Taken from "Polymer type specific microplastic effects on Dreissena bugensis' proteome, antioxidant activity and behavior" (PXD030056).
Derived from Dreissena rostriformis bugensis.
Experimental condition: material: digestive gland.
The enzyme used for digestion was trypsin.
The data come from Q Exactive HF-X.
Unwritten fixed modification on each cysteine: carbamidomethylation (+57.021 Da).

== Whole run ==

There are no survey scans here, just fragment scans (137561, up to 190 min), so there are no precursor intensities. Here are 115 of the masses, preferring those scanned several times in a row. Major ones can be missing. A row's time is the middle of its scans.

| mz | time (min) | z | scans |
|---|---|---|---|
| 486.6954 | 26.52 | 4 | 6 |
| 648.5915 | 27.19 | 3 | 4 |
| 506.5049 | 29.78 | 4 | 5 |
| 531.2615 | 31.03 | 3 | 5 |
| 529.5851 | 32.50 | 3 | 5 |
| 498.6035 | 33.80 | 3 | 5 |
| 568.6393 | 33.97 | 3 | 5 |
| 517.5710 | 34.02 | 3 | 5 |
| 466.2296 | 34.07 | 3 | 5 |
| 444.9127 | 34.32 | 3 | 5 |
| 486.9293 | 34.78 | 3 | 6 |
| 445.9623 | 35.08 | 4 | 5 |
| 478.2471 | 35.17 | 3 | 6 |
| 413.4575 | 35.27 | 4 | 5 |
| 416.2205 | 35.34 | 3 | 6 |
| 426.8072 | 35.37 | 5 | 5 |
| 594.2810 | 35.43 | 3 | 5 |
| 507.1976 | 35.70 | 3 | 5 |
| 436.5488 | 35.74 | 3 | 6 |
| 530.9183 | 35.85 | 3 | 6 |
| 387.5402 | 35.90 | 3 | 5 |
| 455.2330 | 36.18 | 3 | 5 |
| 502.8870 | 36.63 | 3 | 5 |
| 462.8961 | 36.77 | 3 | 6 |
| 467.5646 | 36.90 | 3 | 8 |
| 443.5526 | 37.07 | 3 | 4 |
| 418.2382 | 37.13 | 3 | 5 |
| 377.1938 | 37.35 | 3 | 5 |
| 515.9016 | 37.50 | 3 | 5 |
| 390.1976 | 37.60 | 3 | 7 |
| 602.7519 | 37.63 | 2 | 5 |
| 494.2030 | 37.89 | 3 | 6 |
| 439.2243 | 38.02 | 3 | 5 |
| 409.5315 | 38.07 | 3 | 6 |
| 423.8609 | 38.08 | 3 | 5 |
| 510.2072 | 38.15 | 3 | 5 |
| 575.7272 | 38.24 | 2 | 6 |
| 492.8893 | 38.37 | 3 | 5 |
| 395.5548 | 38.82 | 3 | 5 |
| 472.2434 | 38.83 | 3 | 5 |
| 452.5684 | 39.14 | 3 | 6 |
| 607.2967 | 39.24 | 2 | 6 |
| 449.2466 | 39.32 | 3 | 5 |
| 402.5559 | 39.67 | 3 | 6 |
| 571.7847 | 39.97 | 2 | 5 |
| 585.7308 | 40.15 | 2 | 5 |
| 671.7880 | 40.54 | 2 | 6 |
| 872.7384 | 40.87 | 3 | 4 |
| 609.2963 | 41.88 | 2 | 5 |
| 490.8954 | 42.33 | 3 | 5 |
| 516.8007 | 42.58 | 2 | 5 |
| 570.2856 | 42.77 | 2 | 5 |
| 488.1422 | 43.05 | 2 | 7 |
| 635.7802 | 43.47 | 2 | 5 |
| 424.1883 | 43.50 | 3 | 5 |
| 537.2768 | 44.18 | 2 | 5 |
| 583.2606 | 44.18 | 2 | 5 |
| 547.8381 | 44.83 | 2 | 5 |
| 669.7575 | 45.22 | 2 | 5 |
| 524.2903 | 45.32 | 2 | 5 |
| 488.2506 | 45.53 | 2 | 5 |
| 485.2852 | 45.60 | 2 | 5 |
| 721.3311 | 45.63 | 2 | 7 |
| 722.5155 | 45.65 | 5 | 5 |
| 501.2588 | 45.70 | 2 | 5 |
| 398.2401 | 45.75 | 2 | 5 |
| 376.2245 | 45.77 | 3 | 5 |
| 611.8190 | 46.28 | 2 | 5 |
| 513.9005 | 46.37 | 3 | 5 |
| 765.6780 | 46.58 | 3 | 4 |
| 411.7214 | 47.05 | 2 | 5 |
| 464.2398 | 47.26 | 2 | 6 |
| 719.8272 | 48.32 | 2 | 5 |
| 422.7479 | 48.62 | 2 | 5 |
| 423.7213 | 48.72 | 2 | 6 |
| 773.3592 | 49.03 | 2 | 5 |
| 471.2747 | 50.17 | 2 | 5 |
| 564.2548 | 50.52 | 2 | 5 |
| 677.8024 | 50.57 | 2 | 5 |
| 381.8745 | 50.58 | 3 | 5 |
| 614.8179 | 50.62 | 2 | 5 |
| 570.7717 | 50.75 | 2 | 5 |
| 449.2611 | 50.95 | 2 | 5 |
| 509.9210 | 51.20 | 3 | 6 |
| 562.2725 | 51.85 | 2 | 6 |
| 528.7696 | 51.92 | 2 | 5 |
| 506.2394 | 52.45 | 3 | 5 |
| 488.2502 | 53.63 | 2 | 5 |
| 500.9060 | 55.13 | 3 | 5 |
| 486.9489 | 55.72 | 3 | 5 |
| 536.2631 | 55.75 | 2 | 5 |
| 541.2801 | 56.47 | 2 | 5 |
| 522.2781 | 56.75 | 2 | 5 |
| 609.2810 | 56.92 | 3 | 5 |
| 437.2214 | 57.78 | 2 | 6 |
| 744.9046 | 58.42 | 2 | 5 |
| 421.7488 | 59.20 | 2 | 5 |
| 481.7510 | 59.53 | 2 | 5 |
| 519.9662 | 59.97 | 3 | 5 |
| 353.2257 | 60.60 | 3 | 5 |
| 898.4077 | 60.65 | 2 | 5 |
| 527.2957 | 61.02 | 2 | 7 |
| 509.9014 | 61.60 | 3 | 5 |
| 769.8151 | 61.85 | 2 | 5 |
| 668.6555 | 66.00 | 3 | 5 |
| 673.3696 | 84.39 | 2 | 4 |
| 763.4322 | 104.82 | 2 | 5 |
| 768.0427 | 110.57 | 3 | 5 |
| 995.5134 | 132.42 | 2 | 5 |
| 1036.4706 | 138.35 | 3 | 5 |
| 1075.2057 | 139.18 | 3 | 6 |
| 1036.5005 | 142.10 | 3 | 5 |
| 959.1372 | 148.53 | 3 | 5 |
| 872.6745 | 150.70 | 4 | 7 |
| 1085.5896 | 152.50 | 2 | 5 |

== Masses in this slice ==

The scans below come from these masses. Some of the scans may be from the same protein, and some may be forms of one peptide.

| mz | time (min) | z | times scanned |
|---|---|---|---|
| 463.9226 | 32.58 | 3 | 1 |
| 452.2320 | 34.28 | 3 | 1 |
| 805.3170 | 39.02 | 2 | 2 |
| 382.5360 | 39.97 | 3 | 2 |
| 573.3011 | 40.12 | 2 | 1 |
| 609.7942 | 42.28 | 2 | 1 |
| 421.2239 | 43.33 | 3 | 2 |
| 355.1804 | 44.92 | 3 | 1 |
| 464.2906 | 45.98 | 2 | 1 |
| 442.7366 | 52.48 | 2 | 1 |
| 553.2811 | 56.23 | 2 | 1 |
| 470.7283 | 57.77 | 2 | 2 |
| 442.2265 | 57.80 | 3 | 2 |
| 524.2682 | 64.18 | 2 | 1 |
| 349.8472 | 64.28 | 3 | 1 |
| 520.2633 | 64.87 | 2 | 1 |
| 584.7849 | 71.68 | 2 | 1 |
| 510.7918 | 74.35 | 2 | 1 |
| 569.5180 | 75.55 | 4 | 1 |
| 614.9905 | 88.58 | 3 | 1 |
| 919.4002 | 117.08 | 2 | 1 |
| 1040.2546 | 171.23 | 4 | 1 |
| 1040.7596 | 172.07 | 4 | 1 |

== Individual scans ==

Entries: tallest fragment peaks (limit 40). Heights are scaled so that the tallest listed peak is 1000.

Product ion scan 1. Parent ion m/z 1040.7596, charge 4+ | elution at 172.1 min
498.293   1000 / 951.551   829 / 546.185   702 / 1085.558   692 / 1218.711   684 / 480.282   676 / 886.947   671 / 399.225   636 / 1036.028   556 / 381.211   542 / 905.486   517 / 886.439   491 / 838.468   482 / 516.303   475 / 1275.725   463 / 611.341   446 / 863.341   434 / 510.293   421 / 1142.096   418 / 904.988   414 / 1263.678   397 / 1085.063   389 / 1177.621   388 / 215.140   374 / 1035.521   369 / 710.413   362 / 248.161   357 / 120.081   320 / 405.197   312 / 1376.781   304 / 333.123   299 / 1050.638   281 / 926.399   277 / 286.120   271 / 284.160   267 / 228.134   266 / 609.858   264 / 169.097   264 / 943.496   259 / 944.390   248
Top hit: VCDSICQPGGIIDTVTAAMVNALPSVNRDEVDKDIEGAK via the M+2 peak (prob. 0.55)
From: Sarcoplasmic reticulum histidine-rich calcium-binding protein-like (DPMN_096994, A0A9D4L9G4, Dreissena polymorpha), if the peptide is right
Ion assignments: b7 at 863.34 | y16^2 at 886.44 | y16^2+i at 886.95 | y19^2 at 1035.52 | y19^2+i at 1036.03 | y20^2 at 1085.06 | y10-H2O at 1085.56

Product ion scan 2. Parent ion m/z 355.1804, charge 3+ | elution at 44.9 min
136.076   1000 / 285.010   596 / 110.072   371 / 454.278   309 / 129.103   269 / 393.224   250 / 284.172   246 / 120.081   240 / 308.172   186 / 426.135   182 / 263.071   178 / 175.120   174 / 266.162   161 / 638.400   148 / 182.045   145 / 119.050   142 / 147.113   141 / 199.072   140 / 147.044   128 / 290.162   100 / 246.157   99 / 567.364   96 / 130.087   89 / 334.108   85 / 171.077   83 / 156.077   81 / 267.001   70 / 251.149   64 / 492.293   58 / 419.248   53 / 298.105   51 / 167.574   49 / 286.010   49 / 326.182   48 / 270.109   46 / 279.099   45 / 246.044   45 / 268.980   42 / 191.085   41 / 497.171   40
Top hit: YDM[+15.9949]AIGLHK (prob. 0.99)
From: Large ribosomal subunit protein eL36 (DPMN_048300, A0A9D4DAZ4, Dreissena polymorpha)
Ion assignments: imm. H at 110.07 | y1-H2O at 129.10 | y1-NH3 at 130.09 | imm. Y at 136.08 | y1 at 147.11 | int LH at 251.15 | int DM[+15.9949] at 263.07 | y2-H2O at 266.16 | b2 at 279.10 | y2 at 284.17 | int GLH at 308.17 | int DM[+15.9949]A at 334.11 | y7^2 at 393.22 | b3 at 426.14 | y4 at 454.28 | b4 at 497.17 | y5 at 567.36 | y6 at 638.40

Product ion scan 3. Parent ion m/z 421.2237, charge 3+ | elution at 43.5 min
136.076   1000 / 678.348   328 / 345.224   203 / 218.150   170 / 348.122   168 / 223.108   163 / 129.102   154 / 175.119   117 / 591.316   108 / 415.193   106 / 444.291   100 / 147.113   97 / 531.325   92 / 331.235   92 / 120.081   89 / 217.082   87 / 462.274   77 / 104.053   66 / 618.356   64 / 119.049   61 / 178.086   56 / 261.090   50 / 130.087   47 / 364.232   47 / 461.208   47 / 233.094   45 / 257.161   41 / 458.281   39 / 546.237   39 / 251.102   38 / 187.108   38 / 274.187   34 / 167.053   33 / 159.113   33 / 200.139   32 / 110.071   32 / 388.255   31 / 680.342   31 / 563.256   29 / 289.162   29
Top hit: REEMQTVLQK (prob. 0.90)
From: Large ribosomal subunit protein eL36 (DPMN_048300, A0A9D4DAZ4, Dreissena polymorpha)
Ion assignments: imm. M at 104.05 | y1-H2O at 129.10 | y1-NH3 at 130.09 | y1 at 147.11 | y2-H2O at 257.16 | y3 at 388.26 | b3 at 415.19 | b4 at 546.24
Likely co-fragmented peptide: KVVMTSSSVAVR, 3+, precursor 421.91. Ions: y1 at 175.12 | y2 at 274.19 | y3 at 345.22 | y4 at 444.29 | b4 at 458.28 | y5 at 531.33 | y6 at 618.36

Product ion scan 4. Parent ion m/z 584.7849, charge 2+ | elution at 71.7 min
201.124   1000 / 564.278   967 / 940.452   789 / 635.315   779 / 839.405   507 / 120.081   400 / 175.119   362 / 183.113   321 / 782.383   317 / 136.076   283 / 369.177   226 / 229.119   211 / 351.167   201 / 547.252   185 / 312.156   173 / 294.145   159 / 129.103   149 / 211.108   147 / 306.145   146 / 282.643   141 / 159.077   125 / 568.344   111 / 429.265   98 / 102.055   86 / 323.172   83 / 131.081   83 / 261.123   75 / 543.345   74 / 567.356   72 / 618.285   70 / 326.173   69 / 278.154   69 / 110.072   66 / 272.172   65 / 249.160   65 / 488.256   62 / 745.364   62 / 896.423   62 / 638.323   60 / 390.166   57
Top hit: EVTGFAPYER (prob. 0.99)
From: Large ribosomal subunit protein eL36 (DPMN_048300, A0A9D4DAZ4, Dreissena polymorpha)
Ion assignments: a1 at 102.06 | imm. F at 120.08 | int TG-CO at 131.08 | imm. Y at 136.08 | int TG at 159.08 | y1 at 175.12 | a2 at 201.12 | b2-H2O at 211.11 | b2 at 229.12 | int PY at 261.12 | int TGF at 306.15 | b3-H2O at 312.16 | b4-H2O at 369.18 | int PYE at 390.17 | y4-NH3 at 547.25 | y4 at 564.28 | y5-NH3 at 618.29 | y5 at 635.32 | y6 at 782.38 | y7 at 839.41 | y8 at 940.45

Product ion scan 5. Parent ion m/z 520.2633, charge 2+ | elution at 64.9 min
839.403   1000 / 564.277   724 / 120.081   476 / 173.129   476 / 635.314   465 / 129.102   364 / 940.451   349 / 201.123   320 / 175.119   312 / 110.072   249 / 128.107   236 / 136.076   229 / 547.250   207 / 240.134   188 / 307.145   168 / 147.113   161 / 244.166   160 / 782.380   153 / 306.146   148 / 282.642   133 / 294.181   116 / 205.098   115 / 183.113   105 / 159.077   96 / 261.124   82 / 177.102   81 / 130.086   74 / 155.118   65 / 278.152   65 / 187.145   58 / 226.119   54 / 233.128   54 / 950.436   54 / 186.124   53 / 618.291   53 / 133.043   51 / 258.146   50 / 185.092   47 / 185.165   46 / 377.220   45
Relative to scan 4, the neutral mass is about 129.04 Da lighter. Recurring here: scan 4's y1, y4, y5, y6, y7 and y8.
Top hit: VTGFAPYER (prob. 0.99)
From: Large ribosomal subunit protein eL36 (DPMN_048300, A0A9D4DAZ4, Dreissena polymorpha)
Ion assignments: imm. F at 120.08 | imm. Y at 136.08 | int TG at 159.08 | a2 at 173.13 | y1 at 175.12 | int GF-CO at 177.10 | b2-H2O at 183.11 | b2 at 201.12 | int GF at 205.10 | int PY-CO at 233.13 | b3-H2O at 240.13 | b3 at 258.15 | int PY at 261.12 | y4^2 at 282.64 | int TGF at 306.15 | y4-NH3 at 547.25 | y4 at 564.28 | y5-NH3 at 618.29 | y5 at 635.31 | y6 at 782.38 | y7 at 839.40 | y8 at 940.45

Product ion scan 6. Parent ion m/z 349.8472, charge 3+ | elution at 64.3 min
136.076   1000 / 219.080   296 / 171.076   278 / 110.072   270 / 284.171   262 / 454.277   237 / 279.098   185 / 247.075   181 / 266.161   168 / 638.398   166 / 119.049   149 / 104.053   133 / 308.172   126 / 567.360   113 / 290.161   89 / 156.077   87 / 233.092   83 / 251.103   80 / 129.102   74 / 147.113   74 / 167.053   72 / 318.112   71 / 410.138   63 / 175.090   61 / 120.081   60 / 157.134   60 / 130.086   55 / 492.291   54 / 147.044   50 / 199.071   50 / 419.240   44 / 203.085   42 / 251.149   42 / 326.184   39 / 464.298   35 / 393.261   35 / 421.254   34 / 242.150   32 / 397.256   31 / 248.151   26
Compared with scan 2, the neutral mass is about 16.00 Da lighter. The peaks in common include that scan's b2, y1, y2, y4, y5 and y6. Moved by the same mass: scan 2's b3 to 410.14.
Top hit: YDMAIGLHK (prob. 0.99)
From: Large ribosomal subunit protein eL36 (DPMN_048300, A0A9D4DAZ4, Dreissena polymorpha)
Ion assignments: imm. M at 104.05 | imm. H at 110.07 | y1-H2O at 129.10 | y1-NH3 at 130.09 | imm. Y at 136.08 | y1 at 147.11 | int MA-CO at 175.09 | int MA at 203.09 | int DM-CO at 219.08 | int AIG at 242.15 | int DM at 247.08 | a2 at 251.10 | int LH at 251.15 | y2-H2O at 266.16 | b2 at 279.10 | y2 at 284.17 | int GLH at 308.17 | int DMA at 318.11 | y3 at 397.26 | b3 at 410.14 | int IGLH at 421.25 | y4 at 454.28 | y5 at 567.36 | y6 at 638.40

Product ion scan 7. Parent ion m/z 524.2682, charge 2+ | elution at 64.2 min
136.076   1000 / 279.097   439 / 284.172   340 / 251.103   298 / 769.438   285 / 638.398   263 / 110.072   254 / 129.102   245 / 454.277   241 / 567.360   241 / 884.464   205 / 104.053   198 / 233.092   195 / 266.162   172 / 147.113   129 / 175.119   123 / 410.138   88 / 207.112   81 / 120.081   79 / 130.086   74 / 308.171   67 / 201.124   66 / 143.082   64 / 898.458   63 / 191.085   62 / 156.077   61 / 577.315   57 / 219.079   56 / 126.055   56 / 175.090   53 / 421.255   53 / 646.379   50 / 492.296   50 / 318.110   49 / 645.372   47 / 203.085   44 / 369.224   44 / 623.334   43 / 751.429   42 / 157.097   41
The same neutral mass as scan 6, in a different charge state and at about the same time. The peaks in common include scan 6's b2, b3, y1, y2, y4, y5 and y6.
Top hit: YDMAIGLHK (prob. 0.99)
From: Large ribosomal subunit protein eL36 (DPMN_048300, A0A9D4DAZ4, Dreissena polymorpha)
Ion assignments: imm. M at 104.05 | imm. H at 110.07 | y1-H2O at 129.10 | y1-NH3 at 130.09 | imm. Y at 136.08 | y1 at 147.11 | int MA-CO at 175.09 | int MA at 203.09 | a2 at 251.10 | y2-H2O at 266.16 | b2 at 279.10 | y2 at 284.17 | int GLH at 308.17 | int DMA at 318.11 | b3 at 410.14 | int IGLH at 421.26 | y4 at 454.28 | y5 at 567.36 | y6 at 638.40 | y7 at 769.44 | y8 at 884.46

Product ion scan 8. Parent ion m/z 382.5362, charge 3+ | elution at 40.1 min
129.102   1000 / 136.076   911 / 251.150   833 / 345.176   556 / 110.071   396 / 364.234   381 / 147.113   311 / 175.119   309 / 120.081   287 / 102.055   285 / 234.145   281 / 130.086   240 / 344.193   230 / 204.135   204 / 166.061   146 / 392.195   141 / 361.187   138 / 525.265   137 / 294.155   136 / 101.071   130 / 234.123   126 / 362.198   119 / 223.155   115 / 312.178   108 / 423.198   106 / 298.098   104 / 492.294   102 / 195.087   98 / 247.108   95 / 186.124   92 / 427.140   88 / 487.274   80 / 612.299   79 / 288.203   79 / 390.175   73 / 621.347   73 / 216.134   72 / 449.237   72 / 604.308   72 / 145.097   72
Top hit: LHLQEYQSK (prob. 0.99)
From: Succinate--CoA ligase [GDP-forming] subunit beta, mitochondrial (DPMN_121288, A0A9D4GLT5, Dreissena polymorpha)
Ion assignments: imm. Q at 101.07 | imm. E at 102.06 | imm. H at 110.07 | y1-H2O at 129.10 | y1-NH3 at 130.09 | imm. Y at 136.08 | y1 at 147.11 | y2-H2O at 216.13 | a2 at 223.16 | y2 at 234.15 | b2 at 251.15 | y3-H2O at 344.19 | y3-NH3 at 345.18 | b3 at 364.23 | b4 at 492.29 | y4 at 525.27 | b5-NH3 at 604.31

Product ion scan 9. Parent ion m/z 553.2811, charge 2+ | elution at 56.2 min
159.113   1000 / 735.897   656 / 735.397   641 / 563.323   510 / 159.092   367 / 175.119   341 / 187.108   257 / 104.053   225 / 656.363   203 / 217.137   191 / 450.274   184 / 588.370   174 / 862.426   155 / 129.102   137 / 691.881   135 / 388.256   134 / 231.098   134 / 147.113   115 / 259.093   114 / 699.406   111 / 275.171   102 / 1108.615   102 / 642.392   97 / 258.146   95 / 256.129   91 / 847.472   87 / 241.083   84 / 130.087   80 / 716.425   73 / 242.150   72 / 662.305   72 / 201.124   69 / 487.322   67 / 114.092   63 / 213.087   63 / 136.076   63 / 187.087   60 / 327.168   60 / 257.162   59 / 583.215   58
Relative to scan 3, this peptide measures about 156.10 Da lighter. The peaks in common include scan 3's y1 and y3. Shifted by that mass: scan 3's b3 to 259.09 (b2 here).
Top hit: EEMQTVLQK (prob. 0.99)
From: Large ribosomal subunit protein eL36 (DPMN_048300, A0A9D4DAZ4, Dreissena polymorpha)
Ion assignments: imm. M at 104.05 | y1-H2O at 129.10 | y1-NH3 at 130.09 | y1 at 147.11 | a2 at 231.10 | b2-H2O at 241.08 | y2-H2O at 257.16 | y2-NH3 at 258.15 | b2 at 259.09 | y2 at 275.17 | y3 at 388.26 | y4 at 487.32 | y5 at 588.37 | y6-NH3 at 699.41 | y6 at 716.43 | y7 at 847.47

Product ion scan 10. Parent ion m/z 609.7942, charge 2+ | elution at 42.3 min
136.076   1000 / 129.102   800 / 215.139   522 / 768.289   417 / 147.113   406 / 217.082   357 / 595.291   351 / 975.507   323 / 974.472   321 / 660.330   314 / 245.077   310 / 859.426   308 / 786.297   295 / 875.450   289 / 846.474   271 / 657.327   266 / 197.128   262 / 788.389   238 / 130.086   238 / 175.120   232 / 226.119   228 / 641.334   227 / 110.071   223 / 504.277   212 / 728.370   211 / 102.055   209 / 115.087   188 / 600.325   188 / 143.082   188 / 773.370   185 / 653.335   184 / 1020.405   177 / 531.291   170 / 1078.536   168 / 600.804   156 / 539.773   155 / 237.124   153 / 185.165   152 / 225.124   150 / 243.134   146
Top hit: DEVDKDIEGAK (prob. 0.70)
From: Sarcoplasmic reticulum histidine-rich calcium-binding protein-like (DPMN_096994, A0A9D4L9G4, Dreissena polymorpha), if the peptide is right
Ion assignments: imm. E at 102.06 | y1-H2O at 129.10 | y1-NH3 at 130.09 | y1 at 147.11 | a2 at 217.08 | b2 at 245.08 | y8 at 875.45

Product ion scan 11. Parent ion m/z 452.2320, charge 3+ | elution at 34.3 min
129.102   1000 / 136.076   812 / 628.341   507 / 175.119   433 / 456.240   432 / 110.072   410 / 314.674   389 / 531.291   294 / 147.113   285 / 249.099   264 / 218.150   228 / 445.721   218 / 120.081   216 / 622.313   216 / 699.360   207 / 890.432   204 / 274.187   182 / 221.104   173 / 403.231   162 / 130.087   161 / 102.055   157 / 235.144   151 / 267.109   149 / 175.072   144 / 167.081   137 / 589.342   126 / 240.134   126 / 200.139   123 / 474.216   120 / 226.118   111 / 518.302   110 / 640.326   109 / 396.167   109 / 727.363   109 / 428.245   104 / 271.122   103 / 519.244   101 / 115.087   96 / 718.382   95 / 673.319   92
Top hit: M[+15.9949]RPAPASPQEVR (prob. 0.70) or MRPAP[+15.9949]ASPQEVR (prob. 0.15)
Too few site-determining ions to place the modification firmly.
From: Chromatin target of PRMT1 protein C-terminal domain-containing protein (DPMN_007479, A0A9D4MUE1, Dreissena polymorpha), if the peptide is right
Ion assignments, assuming the first: imm. E at 102.06 | y1 at 175.12 | int APA at 240.13 | y2 at 274.19 | y5^2 at 314.67 | y3 at 403.23 | y4 at 531.29 | b6-H2O at 622.31 | y5 at 628.34 | b6 at 640.33 | a7 at 699.36 | b7 at 727.36

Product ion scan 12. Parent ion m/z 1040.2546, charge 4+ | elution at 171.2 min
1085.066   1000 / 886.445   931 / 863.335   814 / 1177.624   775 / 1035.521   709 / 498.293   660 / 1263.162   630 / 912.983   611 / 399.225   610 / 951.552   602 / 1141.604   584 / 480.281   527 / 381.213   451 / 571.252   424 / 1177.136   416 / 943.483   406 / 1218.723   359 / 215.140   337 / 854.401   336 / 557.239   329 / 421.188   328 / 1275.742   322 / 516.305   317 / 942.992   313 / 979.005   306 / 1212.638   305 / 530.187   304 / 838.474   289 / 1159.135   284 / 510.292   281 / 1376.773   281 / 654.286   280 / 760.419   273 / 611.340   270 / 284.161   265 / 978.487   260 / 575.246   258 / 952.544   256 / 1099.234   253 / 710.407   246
Top hit: VCDSICQPGGIIDTVTAAMVNALPSVNRDEVDKDIEGAK (prob. 0.60)
From: Sarcoplasmic reticulum histidine-rich calcium-binding protein-like (DPMN_096994, A0A9D4L9G4, Dreissena polymorpha), if the peptide is right
Ion assignments: int PSV at 284.16 | int GIID at 399.23 | b5-H2O at 557.24 | b5 at 575.25 | y7 at 760.42 | b7 at 863.34 | y16^2 at 886.45 | y17^2 at 942.99 | y18^2 at 978.49 | y19^2 at 1035.52 | y20^2 at 1085.07 | y32^3 at 1099.23 | y24-H2O^2 at 1263.16

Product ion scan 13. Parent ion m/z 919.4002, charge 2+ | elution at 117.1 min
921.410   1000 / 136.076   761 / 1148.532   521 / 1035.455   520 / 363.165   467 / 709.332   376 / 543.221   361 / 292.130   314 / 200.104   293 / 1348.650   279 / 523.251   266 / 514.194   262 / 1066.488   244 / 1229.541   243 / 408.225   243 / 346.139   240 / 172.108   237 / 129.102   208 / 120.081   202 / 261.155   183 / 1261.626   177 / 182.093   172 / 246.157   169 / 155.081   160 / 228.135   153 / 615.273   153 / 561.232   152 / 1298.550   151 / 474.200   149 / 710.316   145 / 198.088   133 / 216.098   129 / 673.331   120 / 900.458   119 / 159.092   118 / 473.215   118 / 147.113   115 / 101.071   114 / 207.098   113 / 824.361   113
Top hit: SHLDQELDQYMAEATS (prob. 0.90)
From: Chromatin target of PRMT1 protein C-terminal domain-containing protein (DPMN_007479, A0A9D4MUE1, Dreissena polymorpha)
Ion assignments: imm. Q at 101.07 | imm. Y at 136.08 | y2 at 207.10 | b10^2 at 615.27 | b6 at 710.32 | b8-NH3 at 921.41 | b9 at 1066.49 | b10 at 1229.54

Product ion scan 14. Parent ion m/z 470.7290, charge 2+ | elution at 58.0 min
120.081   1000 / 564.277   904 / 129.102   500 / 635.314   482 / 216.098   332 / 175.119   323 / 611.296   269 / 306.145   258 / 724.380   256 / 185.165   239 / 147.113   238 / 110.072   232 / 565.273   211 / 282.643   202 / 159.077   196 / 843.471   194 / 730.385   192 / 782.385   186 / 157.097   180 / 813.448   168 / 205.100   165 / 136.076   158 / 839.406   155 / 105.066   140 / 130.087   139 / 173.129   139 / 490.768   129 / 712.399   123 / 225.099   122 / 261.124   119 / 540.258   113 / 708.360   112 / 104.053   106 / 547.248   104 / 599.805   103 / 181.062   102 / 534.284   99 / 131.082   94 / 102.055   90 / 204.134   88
Compared with scan 5, the neutral mass is about 99.07 Da lighter. Recurring here: scan 5's y1, y4, y4^2, y5, y6 and y7. Moved by the same mass: that scan's b3 to 159.08 (b2 here).
Top hit: TGFAPYER (prob. 0.99)
From: Large ribosomal subunit protein eL36 (DPMN_048300, A0A9D4DAZ4, Dreissena polymorpha)
Ion assignments: imm. E at 102.06 | imm. F at 120.08 | a2 at 131.08 | imm. Y at 136.08 | b2 at 159.08 | y1 at 175.12 | int PY at 261.12 | y4^2 at 282.64 | b3 at 306.15 | y4-NH3 at 547.25 | y4 at 564.28 | y5 at 635.31 | y6 at 782.39 | y7 at 839.41

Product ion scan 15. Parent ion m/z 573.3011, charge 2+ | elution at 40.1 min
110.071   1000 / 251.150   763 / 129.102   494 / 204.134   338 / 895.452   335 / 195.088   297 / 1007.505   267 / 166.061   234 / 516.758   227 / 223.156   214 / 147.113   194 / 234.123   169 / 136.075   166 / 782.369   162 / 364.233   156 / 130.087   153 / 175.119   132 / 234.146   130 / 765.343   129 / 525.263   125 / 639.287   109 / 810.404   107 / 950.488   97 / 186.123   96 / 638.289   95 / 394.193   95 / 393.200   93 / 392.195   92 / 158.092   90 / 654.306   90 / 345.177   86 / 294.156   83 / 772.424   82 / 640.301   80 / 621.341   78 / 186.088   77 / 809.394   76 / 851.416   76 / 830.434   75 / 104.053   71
The same neutral mass as scan 8, at another charge and at about the same time. The peaks in common include that scan's b2, b3, y1, y2 and y4.
Top hit: LHLQEYQSK (prob. 0.99)
From: Succinate--CoA ligase [GDP-forming] subunit beta, mitochondrial (DPMN_121288, A0A9D4GLT5, Dreissena polymorpha)
Ion assignments: imm. H at 110.07 | y1-H2O at 129.10 | y1-NH3 at 130.09 | imm. Y at 136.08 | y1 at 147.11 | a2 at 223.16 | y2 at 234.15 | b2 at 251.15 | y3-NH3 at 345.18 | b3 at 364.23 | y8^2 at 516.76 | y4 at 525.26 | b5 at 621.34 | y5 at 654.31 | y6-NH3 at 765.34 | y6 at 782.37 | y7 at 895.45

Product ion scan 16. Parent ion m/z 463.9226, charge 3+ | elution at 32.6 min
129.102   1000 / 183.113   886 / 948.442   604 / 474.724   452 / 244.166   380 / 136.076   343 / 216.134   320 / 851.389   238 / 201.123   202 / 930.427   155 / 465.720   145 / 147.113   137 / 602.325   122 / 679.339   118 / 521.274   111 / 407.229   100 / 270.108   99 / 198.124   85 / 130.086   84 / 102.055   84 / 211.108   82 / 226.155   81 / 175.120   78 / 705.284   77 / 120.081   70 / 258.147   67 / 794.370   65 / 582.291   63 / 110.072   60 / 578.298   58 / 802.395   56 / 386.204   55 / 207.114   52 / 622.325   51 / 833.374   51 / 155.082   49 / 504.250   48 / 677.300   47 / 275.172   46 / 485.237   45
Top hit: KREEMQTVLQK (prob. 0.90)
From: Large ribosomal subunit protein eL36 (DPMN_048300, A0A9D4DAZ4, Dreissena polymorpha)
Ion assignments: imm. E at 102.06 | y1-H2O at 129.10 | y1-NH3 at 130.09 | y1 at 147.11 | y4^2 at 244.17 | y2-NH3 at 258.15 | y2 at 275.17 | b10^2 at 622.33 | b6 at 802.40

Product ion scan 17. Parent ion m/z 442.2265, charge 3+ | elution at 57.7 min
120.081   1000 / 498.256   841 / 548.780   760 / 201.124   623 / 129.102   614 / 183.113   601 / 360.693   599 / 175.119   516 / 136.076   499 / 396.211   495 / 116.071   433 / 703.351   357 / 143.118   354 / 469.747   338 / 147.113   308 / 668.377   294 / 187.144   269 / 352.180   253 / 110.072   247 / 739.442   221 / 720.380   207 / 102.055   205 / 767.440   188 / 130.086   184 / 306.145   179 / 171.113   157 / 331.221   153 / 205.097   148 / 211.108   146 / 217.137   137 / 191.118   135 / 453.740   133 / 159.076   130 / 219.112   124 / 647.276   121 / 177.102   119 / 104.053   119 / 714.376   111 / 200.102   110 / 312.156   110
Top hit: EVTGFAPYERR (prob. 0.99)
From: Large ribosomal subunit protein eL36 (DPMN_048300, A0A9D4DAZ4, Dreissena polymorpha)
Ion assignments: a1 at 102.06 | imm. F at 120.08 | imm. Y at 136.08 | int TG at 159.08 | y1 at 175.12 | int GF-CO at 177.10 | int FA-CO at 191.12 | a2 at 201.12 | int GF at 205.10 | b2-H2O at 211.11 | int FA at 219.11 | int TGF at 306.15 | b3-H2O at 312.16 | y2 at 331.22 | y5-NH3^2 at 352.18 | y5^2 at 360.69 | y6^2 at 396.21 | y7^2 at 469.75 | y8^2 at 498.26 | y9^2 at 548.78 | y5-NH3 at 703.35 | y5 at 720.38

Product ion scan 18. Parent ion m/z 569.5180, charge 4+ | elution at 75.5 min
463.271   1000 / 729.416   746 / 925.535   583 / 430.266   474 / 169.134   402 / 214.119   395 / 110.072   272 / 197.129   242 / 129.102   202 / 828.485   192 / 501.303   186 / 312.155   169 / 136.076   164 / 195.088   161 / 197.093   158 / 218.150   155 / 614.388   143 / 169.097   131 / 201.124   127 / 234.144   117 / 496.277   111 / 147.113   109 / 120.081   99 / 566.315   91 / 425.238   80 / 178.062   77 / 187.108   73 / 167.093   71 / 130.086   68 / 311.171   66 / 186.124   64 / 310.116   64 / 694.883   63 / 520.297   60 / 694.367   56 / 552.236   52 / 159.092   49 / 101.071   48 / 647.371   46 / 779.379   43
Top hit: GHDIEVQHFEVVDNHWDAK (prob. 0.90)
From: Succinate--CoA ligase [GDP-forming] subunit beta, mitochondrial (DPMN_121288, A0A9D4GLT5, Dreissena polymorpha)
Ion assignments: imm. Q at 101.07 | imm. H at 110.07 | imm. F at 120.08 | y1-H2O at 129.10 | y1-NH3 at 130.09 | y1 at 147.11 | imm. W at 159.09 | y3^2 at 167.09 | b2 at 195.09 | y2-NH3 at 201.12 | y2 at 218.15 | b3 at 310.12 | b5 at 552.24 | b7 at 779.38

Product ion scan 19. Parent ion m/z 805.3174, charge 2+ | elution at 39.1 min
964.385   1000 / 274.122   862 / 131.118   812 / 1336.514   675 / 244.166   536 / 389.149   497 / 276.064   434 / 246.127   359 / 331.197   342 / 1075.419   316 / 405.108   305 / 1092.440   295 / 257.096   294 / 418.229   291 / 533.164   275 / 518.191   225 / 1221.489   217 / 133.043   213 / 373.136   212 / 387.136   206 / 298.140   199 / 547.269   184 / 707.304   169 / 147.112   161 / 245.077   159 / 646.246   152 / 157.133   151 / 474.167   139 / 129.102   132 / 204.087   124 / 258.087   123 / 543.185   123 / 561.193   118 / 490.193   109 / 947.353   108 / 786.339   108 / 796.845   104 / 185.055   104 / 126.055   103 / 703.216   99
Top hit: LCDEQCPCESSPK (prob. 0.99)
From: Sarcoplasmic reticulum histidine-rich calcium-binding protein-like (DPMN_096994, A0A9D4L9G4, Dreissena polymorpha)
Ion assignments: y1-H2O at 129.10 | imm. C(cam) at 133.04 | y1 at 147.11 | y2 at 244.17 | int DE at 245.08 | a2 at 246.13 | b2 at 274.12 | int CD at 276.06 | y3 at 331.20 | int DEQ at 373.14 | int PCE at 387.14 | b3 at 389.15 | int CDE at 405.11 | y4 at 418.23 | int PCES at 474.17 | a4 at 490.19 | b4 at 518.19 | int CDEQ at 533.16 | y5 at 547.27 | int PCESS at 561.19 | b5 at 646.25 | y6 at 707.30 | y7-H2O at 786.34 | y8-NH3 at 947.35 | y8 at 964.39 | y9-NH3 at 1075.42 | y9 at 1092.44 | y10 at 1221.49 | y11 at 1336.51

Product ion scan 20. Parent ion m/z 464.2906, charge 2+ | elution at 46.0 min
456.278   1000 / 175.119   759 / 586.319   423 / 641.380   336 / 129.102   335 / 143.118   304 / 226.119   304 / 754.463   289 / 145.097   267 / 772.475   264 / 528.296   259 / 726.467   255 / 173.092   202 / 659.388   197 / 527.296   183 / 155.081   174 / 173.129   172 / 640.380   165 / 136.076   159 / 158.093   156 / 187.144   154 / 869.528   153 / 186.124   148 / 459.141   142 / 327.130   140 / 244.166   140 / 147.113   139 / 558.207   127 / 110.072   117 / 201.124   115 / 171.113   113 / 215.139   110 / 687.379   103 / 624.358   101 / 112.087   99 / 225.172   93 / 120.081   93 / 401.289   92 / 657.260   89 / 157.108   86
Top hit: RIQELLR (prob. 0.95)
From: Large ribosomal subunit protein eL36 (DPMN_048300, A0A9D4DAZ4, Dreissena polymorpha)
Ion assignments: imm. R-NH3 at 112.09 | y1-H2O at 157.11 | y1-NH3 at 158.09 | y1 at 175.12 | y3 at 401.29 | b4 at 527.30 | b5 at 640.38

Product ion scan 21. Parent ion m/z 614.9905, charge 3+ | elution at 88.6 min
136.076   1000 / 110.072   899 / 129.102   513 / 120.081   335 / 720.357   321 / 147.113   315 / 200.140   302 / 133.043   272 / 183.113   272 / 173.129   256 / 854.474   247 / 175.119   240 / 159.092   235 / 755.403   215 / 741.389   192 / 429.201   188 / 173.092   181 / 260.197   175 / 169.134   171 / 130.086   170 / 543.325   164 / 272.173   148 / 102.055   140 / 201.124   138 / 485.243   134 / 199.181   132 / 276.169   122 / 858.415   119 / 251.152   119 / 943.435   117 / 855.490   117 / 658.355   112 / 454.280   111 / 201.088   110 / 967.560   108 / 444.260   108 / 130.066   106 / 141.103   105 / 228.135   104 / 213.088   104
Top hit: QVYEAFHILTADAHVK via the M+1 peak (prob. 0.90)
From: Succinate--CoA ligase [GDP-forming] subunit beta, mitochondrial (DPMN_121288, A0A9D4GLT5, Dreissena polymorpha)
Ion assignments: imm. E at 102.06 | imm. H at 110.07 | imm. F at 120.08 | y1-H2O at 129.10 | y1-NH3 at 130.09 | imm. Y at 136.08 | y1 at 147.11 | int TA at 173.09 | a2 at 200.14 | int EA at 201.09 | b2 at 228.14 | int HI at 251.15 | b7-H2O^2 at 429.20 | y4 at 454.28 | y7 at 741.39 | y8 at 854.47 | y9 at 967.56

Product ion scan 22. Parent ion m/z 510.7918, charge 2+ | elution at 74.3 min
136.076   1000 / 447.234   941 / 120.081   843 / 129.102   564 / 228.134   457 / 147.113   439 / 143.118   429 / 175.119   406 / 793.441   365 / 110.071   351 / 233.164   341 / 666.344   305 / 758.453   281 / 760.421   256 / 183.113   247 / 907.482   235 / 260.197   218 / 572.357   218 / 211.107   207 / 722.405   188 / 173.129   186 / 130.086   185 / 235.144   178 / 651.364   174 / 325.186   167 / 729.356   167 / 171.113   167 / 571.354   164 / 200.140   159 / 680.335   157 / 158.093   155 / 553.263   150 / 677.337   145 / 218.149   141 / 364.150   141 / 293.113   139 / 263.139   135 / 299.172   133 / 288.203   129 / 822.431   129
Top hit: LNAAEYVIK (prob. 0.99)
From: Succinate--CoA ligase [GDP-forming] subunit beta, mitochondrial (DPMN_121288, A0A9D4GLT5, Dreissena polymorpha)
Ion assignments: y1-H2O at 129.10 | y1-NH3 at 130.09 | imm. Y at 136.08 | y1 at 147.11 | a2 at 200.14 | b2-NH3 at 211.11 | b2 at 228.13 | y2 at 260.20 | b3 at 299.17 | int AEY at 364.15 | y5 at 651.36 | y6 at 722.41 | y7 at 793.44 | y8 at 907.48

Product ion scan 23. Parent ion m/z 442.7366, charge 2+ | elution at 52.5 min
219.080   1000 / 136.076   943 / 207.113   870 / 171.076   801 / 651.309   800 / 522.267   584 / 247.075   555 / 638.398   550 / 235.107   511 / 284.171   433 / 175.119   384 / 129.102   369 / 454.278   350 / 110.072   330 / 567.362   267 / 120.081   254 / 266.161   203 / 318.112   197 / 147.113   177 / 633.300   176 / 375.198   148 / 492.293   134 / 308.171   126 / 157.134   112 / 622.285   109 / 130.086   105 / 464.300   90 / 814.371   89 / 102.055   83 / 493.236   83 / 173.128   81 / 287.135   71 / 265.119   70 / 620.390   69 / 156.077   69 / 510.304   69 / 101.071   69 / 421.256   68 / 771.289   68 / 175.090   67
Compared with scan 6, this peptide measures about 163.06 Da lighter. Shared peaks include scan 6's y1, y2, y4, y5 and y6. Shifted by that mass: that scan's b3 to 247.08 (b2 here).
Top hit: DMAIGLHK (prob. 0.99)
From: Large ribosomal subunit protein eL36 (DPMN_048300, A0A9D4DAZ4, Dreissena polymorpha)
Ion assignments: imm. H at 110.07 | y1-H2O at 129.10 | y1-NH3 at 130.09 | y1 at 147.11 | a2 at 219.08 | b2 at 247.08 | y2-H2O at 266.16 | y2 at 284.17 | int GLH at 308.17 | b3 at 318.11 | int IGLH at 421.26 | y4 at 454.28 | y5 at 567.36 | y6 at 638.40

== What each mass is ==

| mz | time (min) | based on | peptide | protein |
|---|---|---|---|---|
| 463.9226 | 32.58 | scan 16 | KREEMQTVLQK | Large ribosomal subunit protein eL36 (A0A9D4DAZ4) |
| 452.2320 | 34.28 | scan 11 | M[+15.9949]RPAPASPQEVR (uncertain) | Chromatin target of PRMT1 protein C-terminal domain-containing protein (A0A9D4MUE1), if the peptide is right |
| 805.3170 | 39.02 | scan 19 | LCDEQCPCESSPK | Sarcoplasmic reticulum histidine-rich calcium-binding protein-like (A0A9D4L9G4) |
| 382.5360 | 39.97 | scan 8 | LHLQEYQSK | Succinate--CoA ligase [GDP-forming] subunit beta, mitochondrial (A0A9D4GLT5) |
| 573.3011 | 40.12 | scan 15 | LHLQEYQSK | Succinate--CoA ligase [GDP-forming] subunit beta, mitochondrial (A0A9D4GLT5) |
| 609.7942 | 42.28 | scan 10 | DEVDKDIEGAK (uncertain) | Sarcoplasmic reticulum histidine-rich calcium-binding protein-like (A0A9D4L9G4), if the peptide is right |
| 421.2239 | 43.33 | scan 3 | REEMQTVLQK | Large ribosomal subunit protein eL36 (A0A9D4DAZ4) |
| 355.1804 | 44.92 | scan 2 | YDM[+15.9949]AIGLHK | Large ribosomal subunit protein eL36 (A0A9D4DAZ4) |
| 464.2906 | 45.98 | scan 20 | RIQELLR | Large ribosomal subunit protein eL36 (A0A9D4DAZ4) |
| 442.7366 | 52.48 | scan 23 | DMAIGLHK | Large ribosomal subunit protein eL36 (A0A9D4DAZ4) |
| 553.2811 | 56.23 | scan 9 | EEMQTVLQK | Large ribosomal subunit protein eL36 (A0A9D4DAZ4) |
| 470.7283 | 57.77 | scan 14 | TGFAPYER | Large ribosomal subunit protein eL36 (A0A9D4DAZ4) |
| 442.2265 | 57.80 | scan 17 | EVTGFAPYERR | Large ribosomal subunit protein eL36 (A0A9D4DAZ4) |
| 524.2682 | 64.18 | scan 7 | YDMAIGLHK | Large ribosomal subunit protein eL36 (A0A9D4DAZ4) |
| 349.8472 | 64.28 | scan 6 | YDMAIGLHK | Large ribosomal subunit protein eL36 (A0A9D4DAZ4) |
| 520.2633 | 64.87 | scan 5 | VTGFAPYER | Large ribosomal subunit protein eL36 (A0A9D4DAZ4) |
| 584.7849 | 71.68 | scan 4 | EVTGFAPYER | Large ribosomal subunit protein eL36 (A0A9D4DAZ4) |
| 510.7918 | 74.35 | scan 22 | LNAAEYVIK | Succinate--CoA ligase [GDP-forming] subunit beta, mitochondrial (A0A9D4GLT5) |
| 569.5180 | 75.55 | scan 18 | GHDIEVQHFEVVDNHWDAK | Succinate--CoA ligase [GDP-forming] subunit beta, mitochondrial (A0A9D4GLT5) |
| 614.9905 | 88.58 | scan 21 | QVYEAFHILTADAHVK via the M+1 peak | Succinate--CoA ligase [GDP-forming] subunit beta, mitochondrial (A0A9D4GLT5) |
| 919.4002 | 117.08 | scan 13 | SHLDQELDQYMAEATS | Chromatin target of PRMT1 protein C-terminal domain-containing protein (A0A9D4MUE1) |
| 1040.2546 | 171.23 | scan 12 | VCDSICQPGGIIDTVTAAMVNALPSVNRDEVDKDIEGAK (uncertain) | Sarcoplasmic reticulum histidine-rich calcium-binding protein-like (A0A9D4L9G4), if the peptide is right |
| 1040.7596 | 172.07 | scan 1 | VCDSICQPGGIIDTVTAAMVNALPSVNRDEVDKDIEGAK via the M+2 peak (uncertain) | Sarcoplasmic reticulum histidine-rich calcium-binding protein-like (A0A9D4L9G4), if the peptide is right |

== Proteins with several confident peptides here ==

- Scans 2, 3, 4, 5, 6, 7, 9, 14, 16, 17, 20 and 23: 10 peptides of Large ribosomal subunit protein eL36 (DPMN_048300, A0A9D4DAZ4, Dreissena polymorpha). These scans cover residues 6-14, 49-65 and 89-99 of its 108 residues.
- Scans 8, 15, 18, 21 and 22: 4 peptides of Succinate--CoA ligase [GDP-forming] subunit beta, mitochondrial (DPMN_121288, A0A9D4GLT5, Dreissena polymorpha). These scans cover residues 30-38, 43-61, 67-75 and 333-348 of its 424 residues.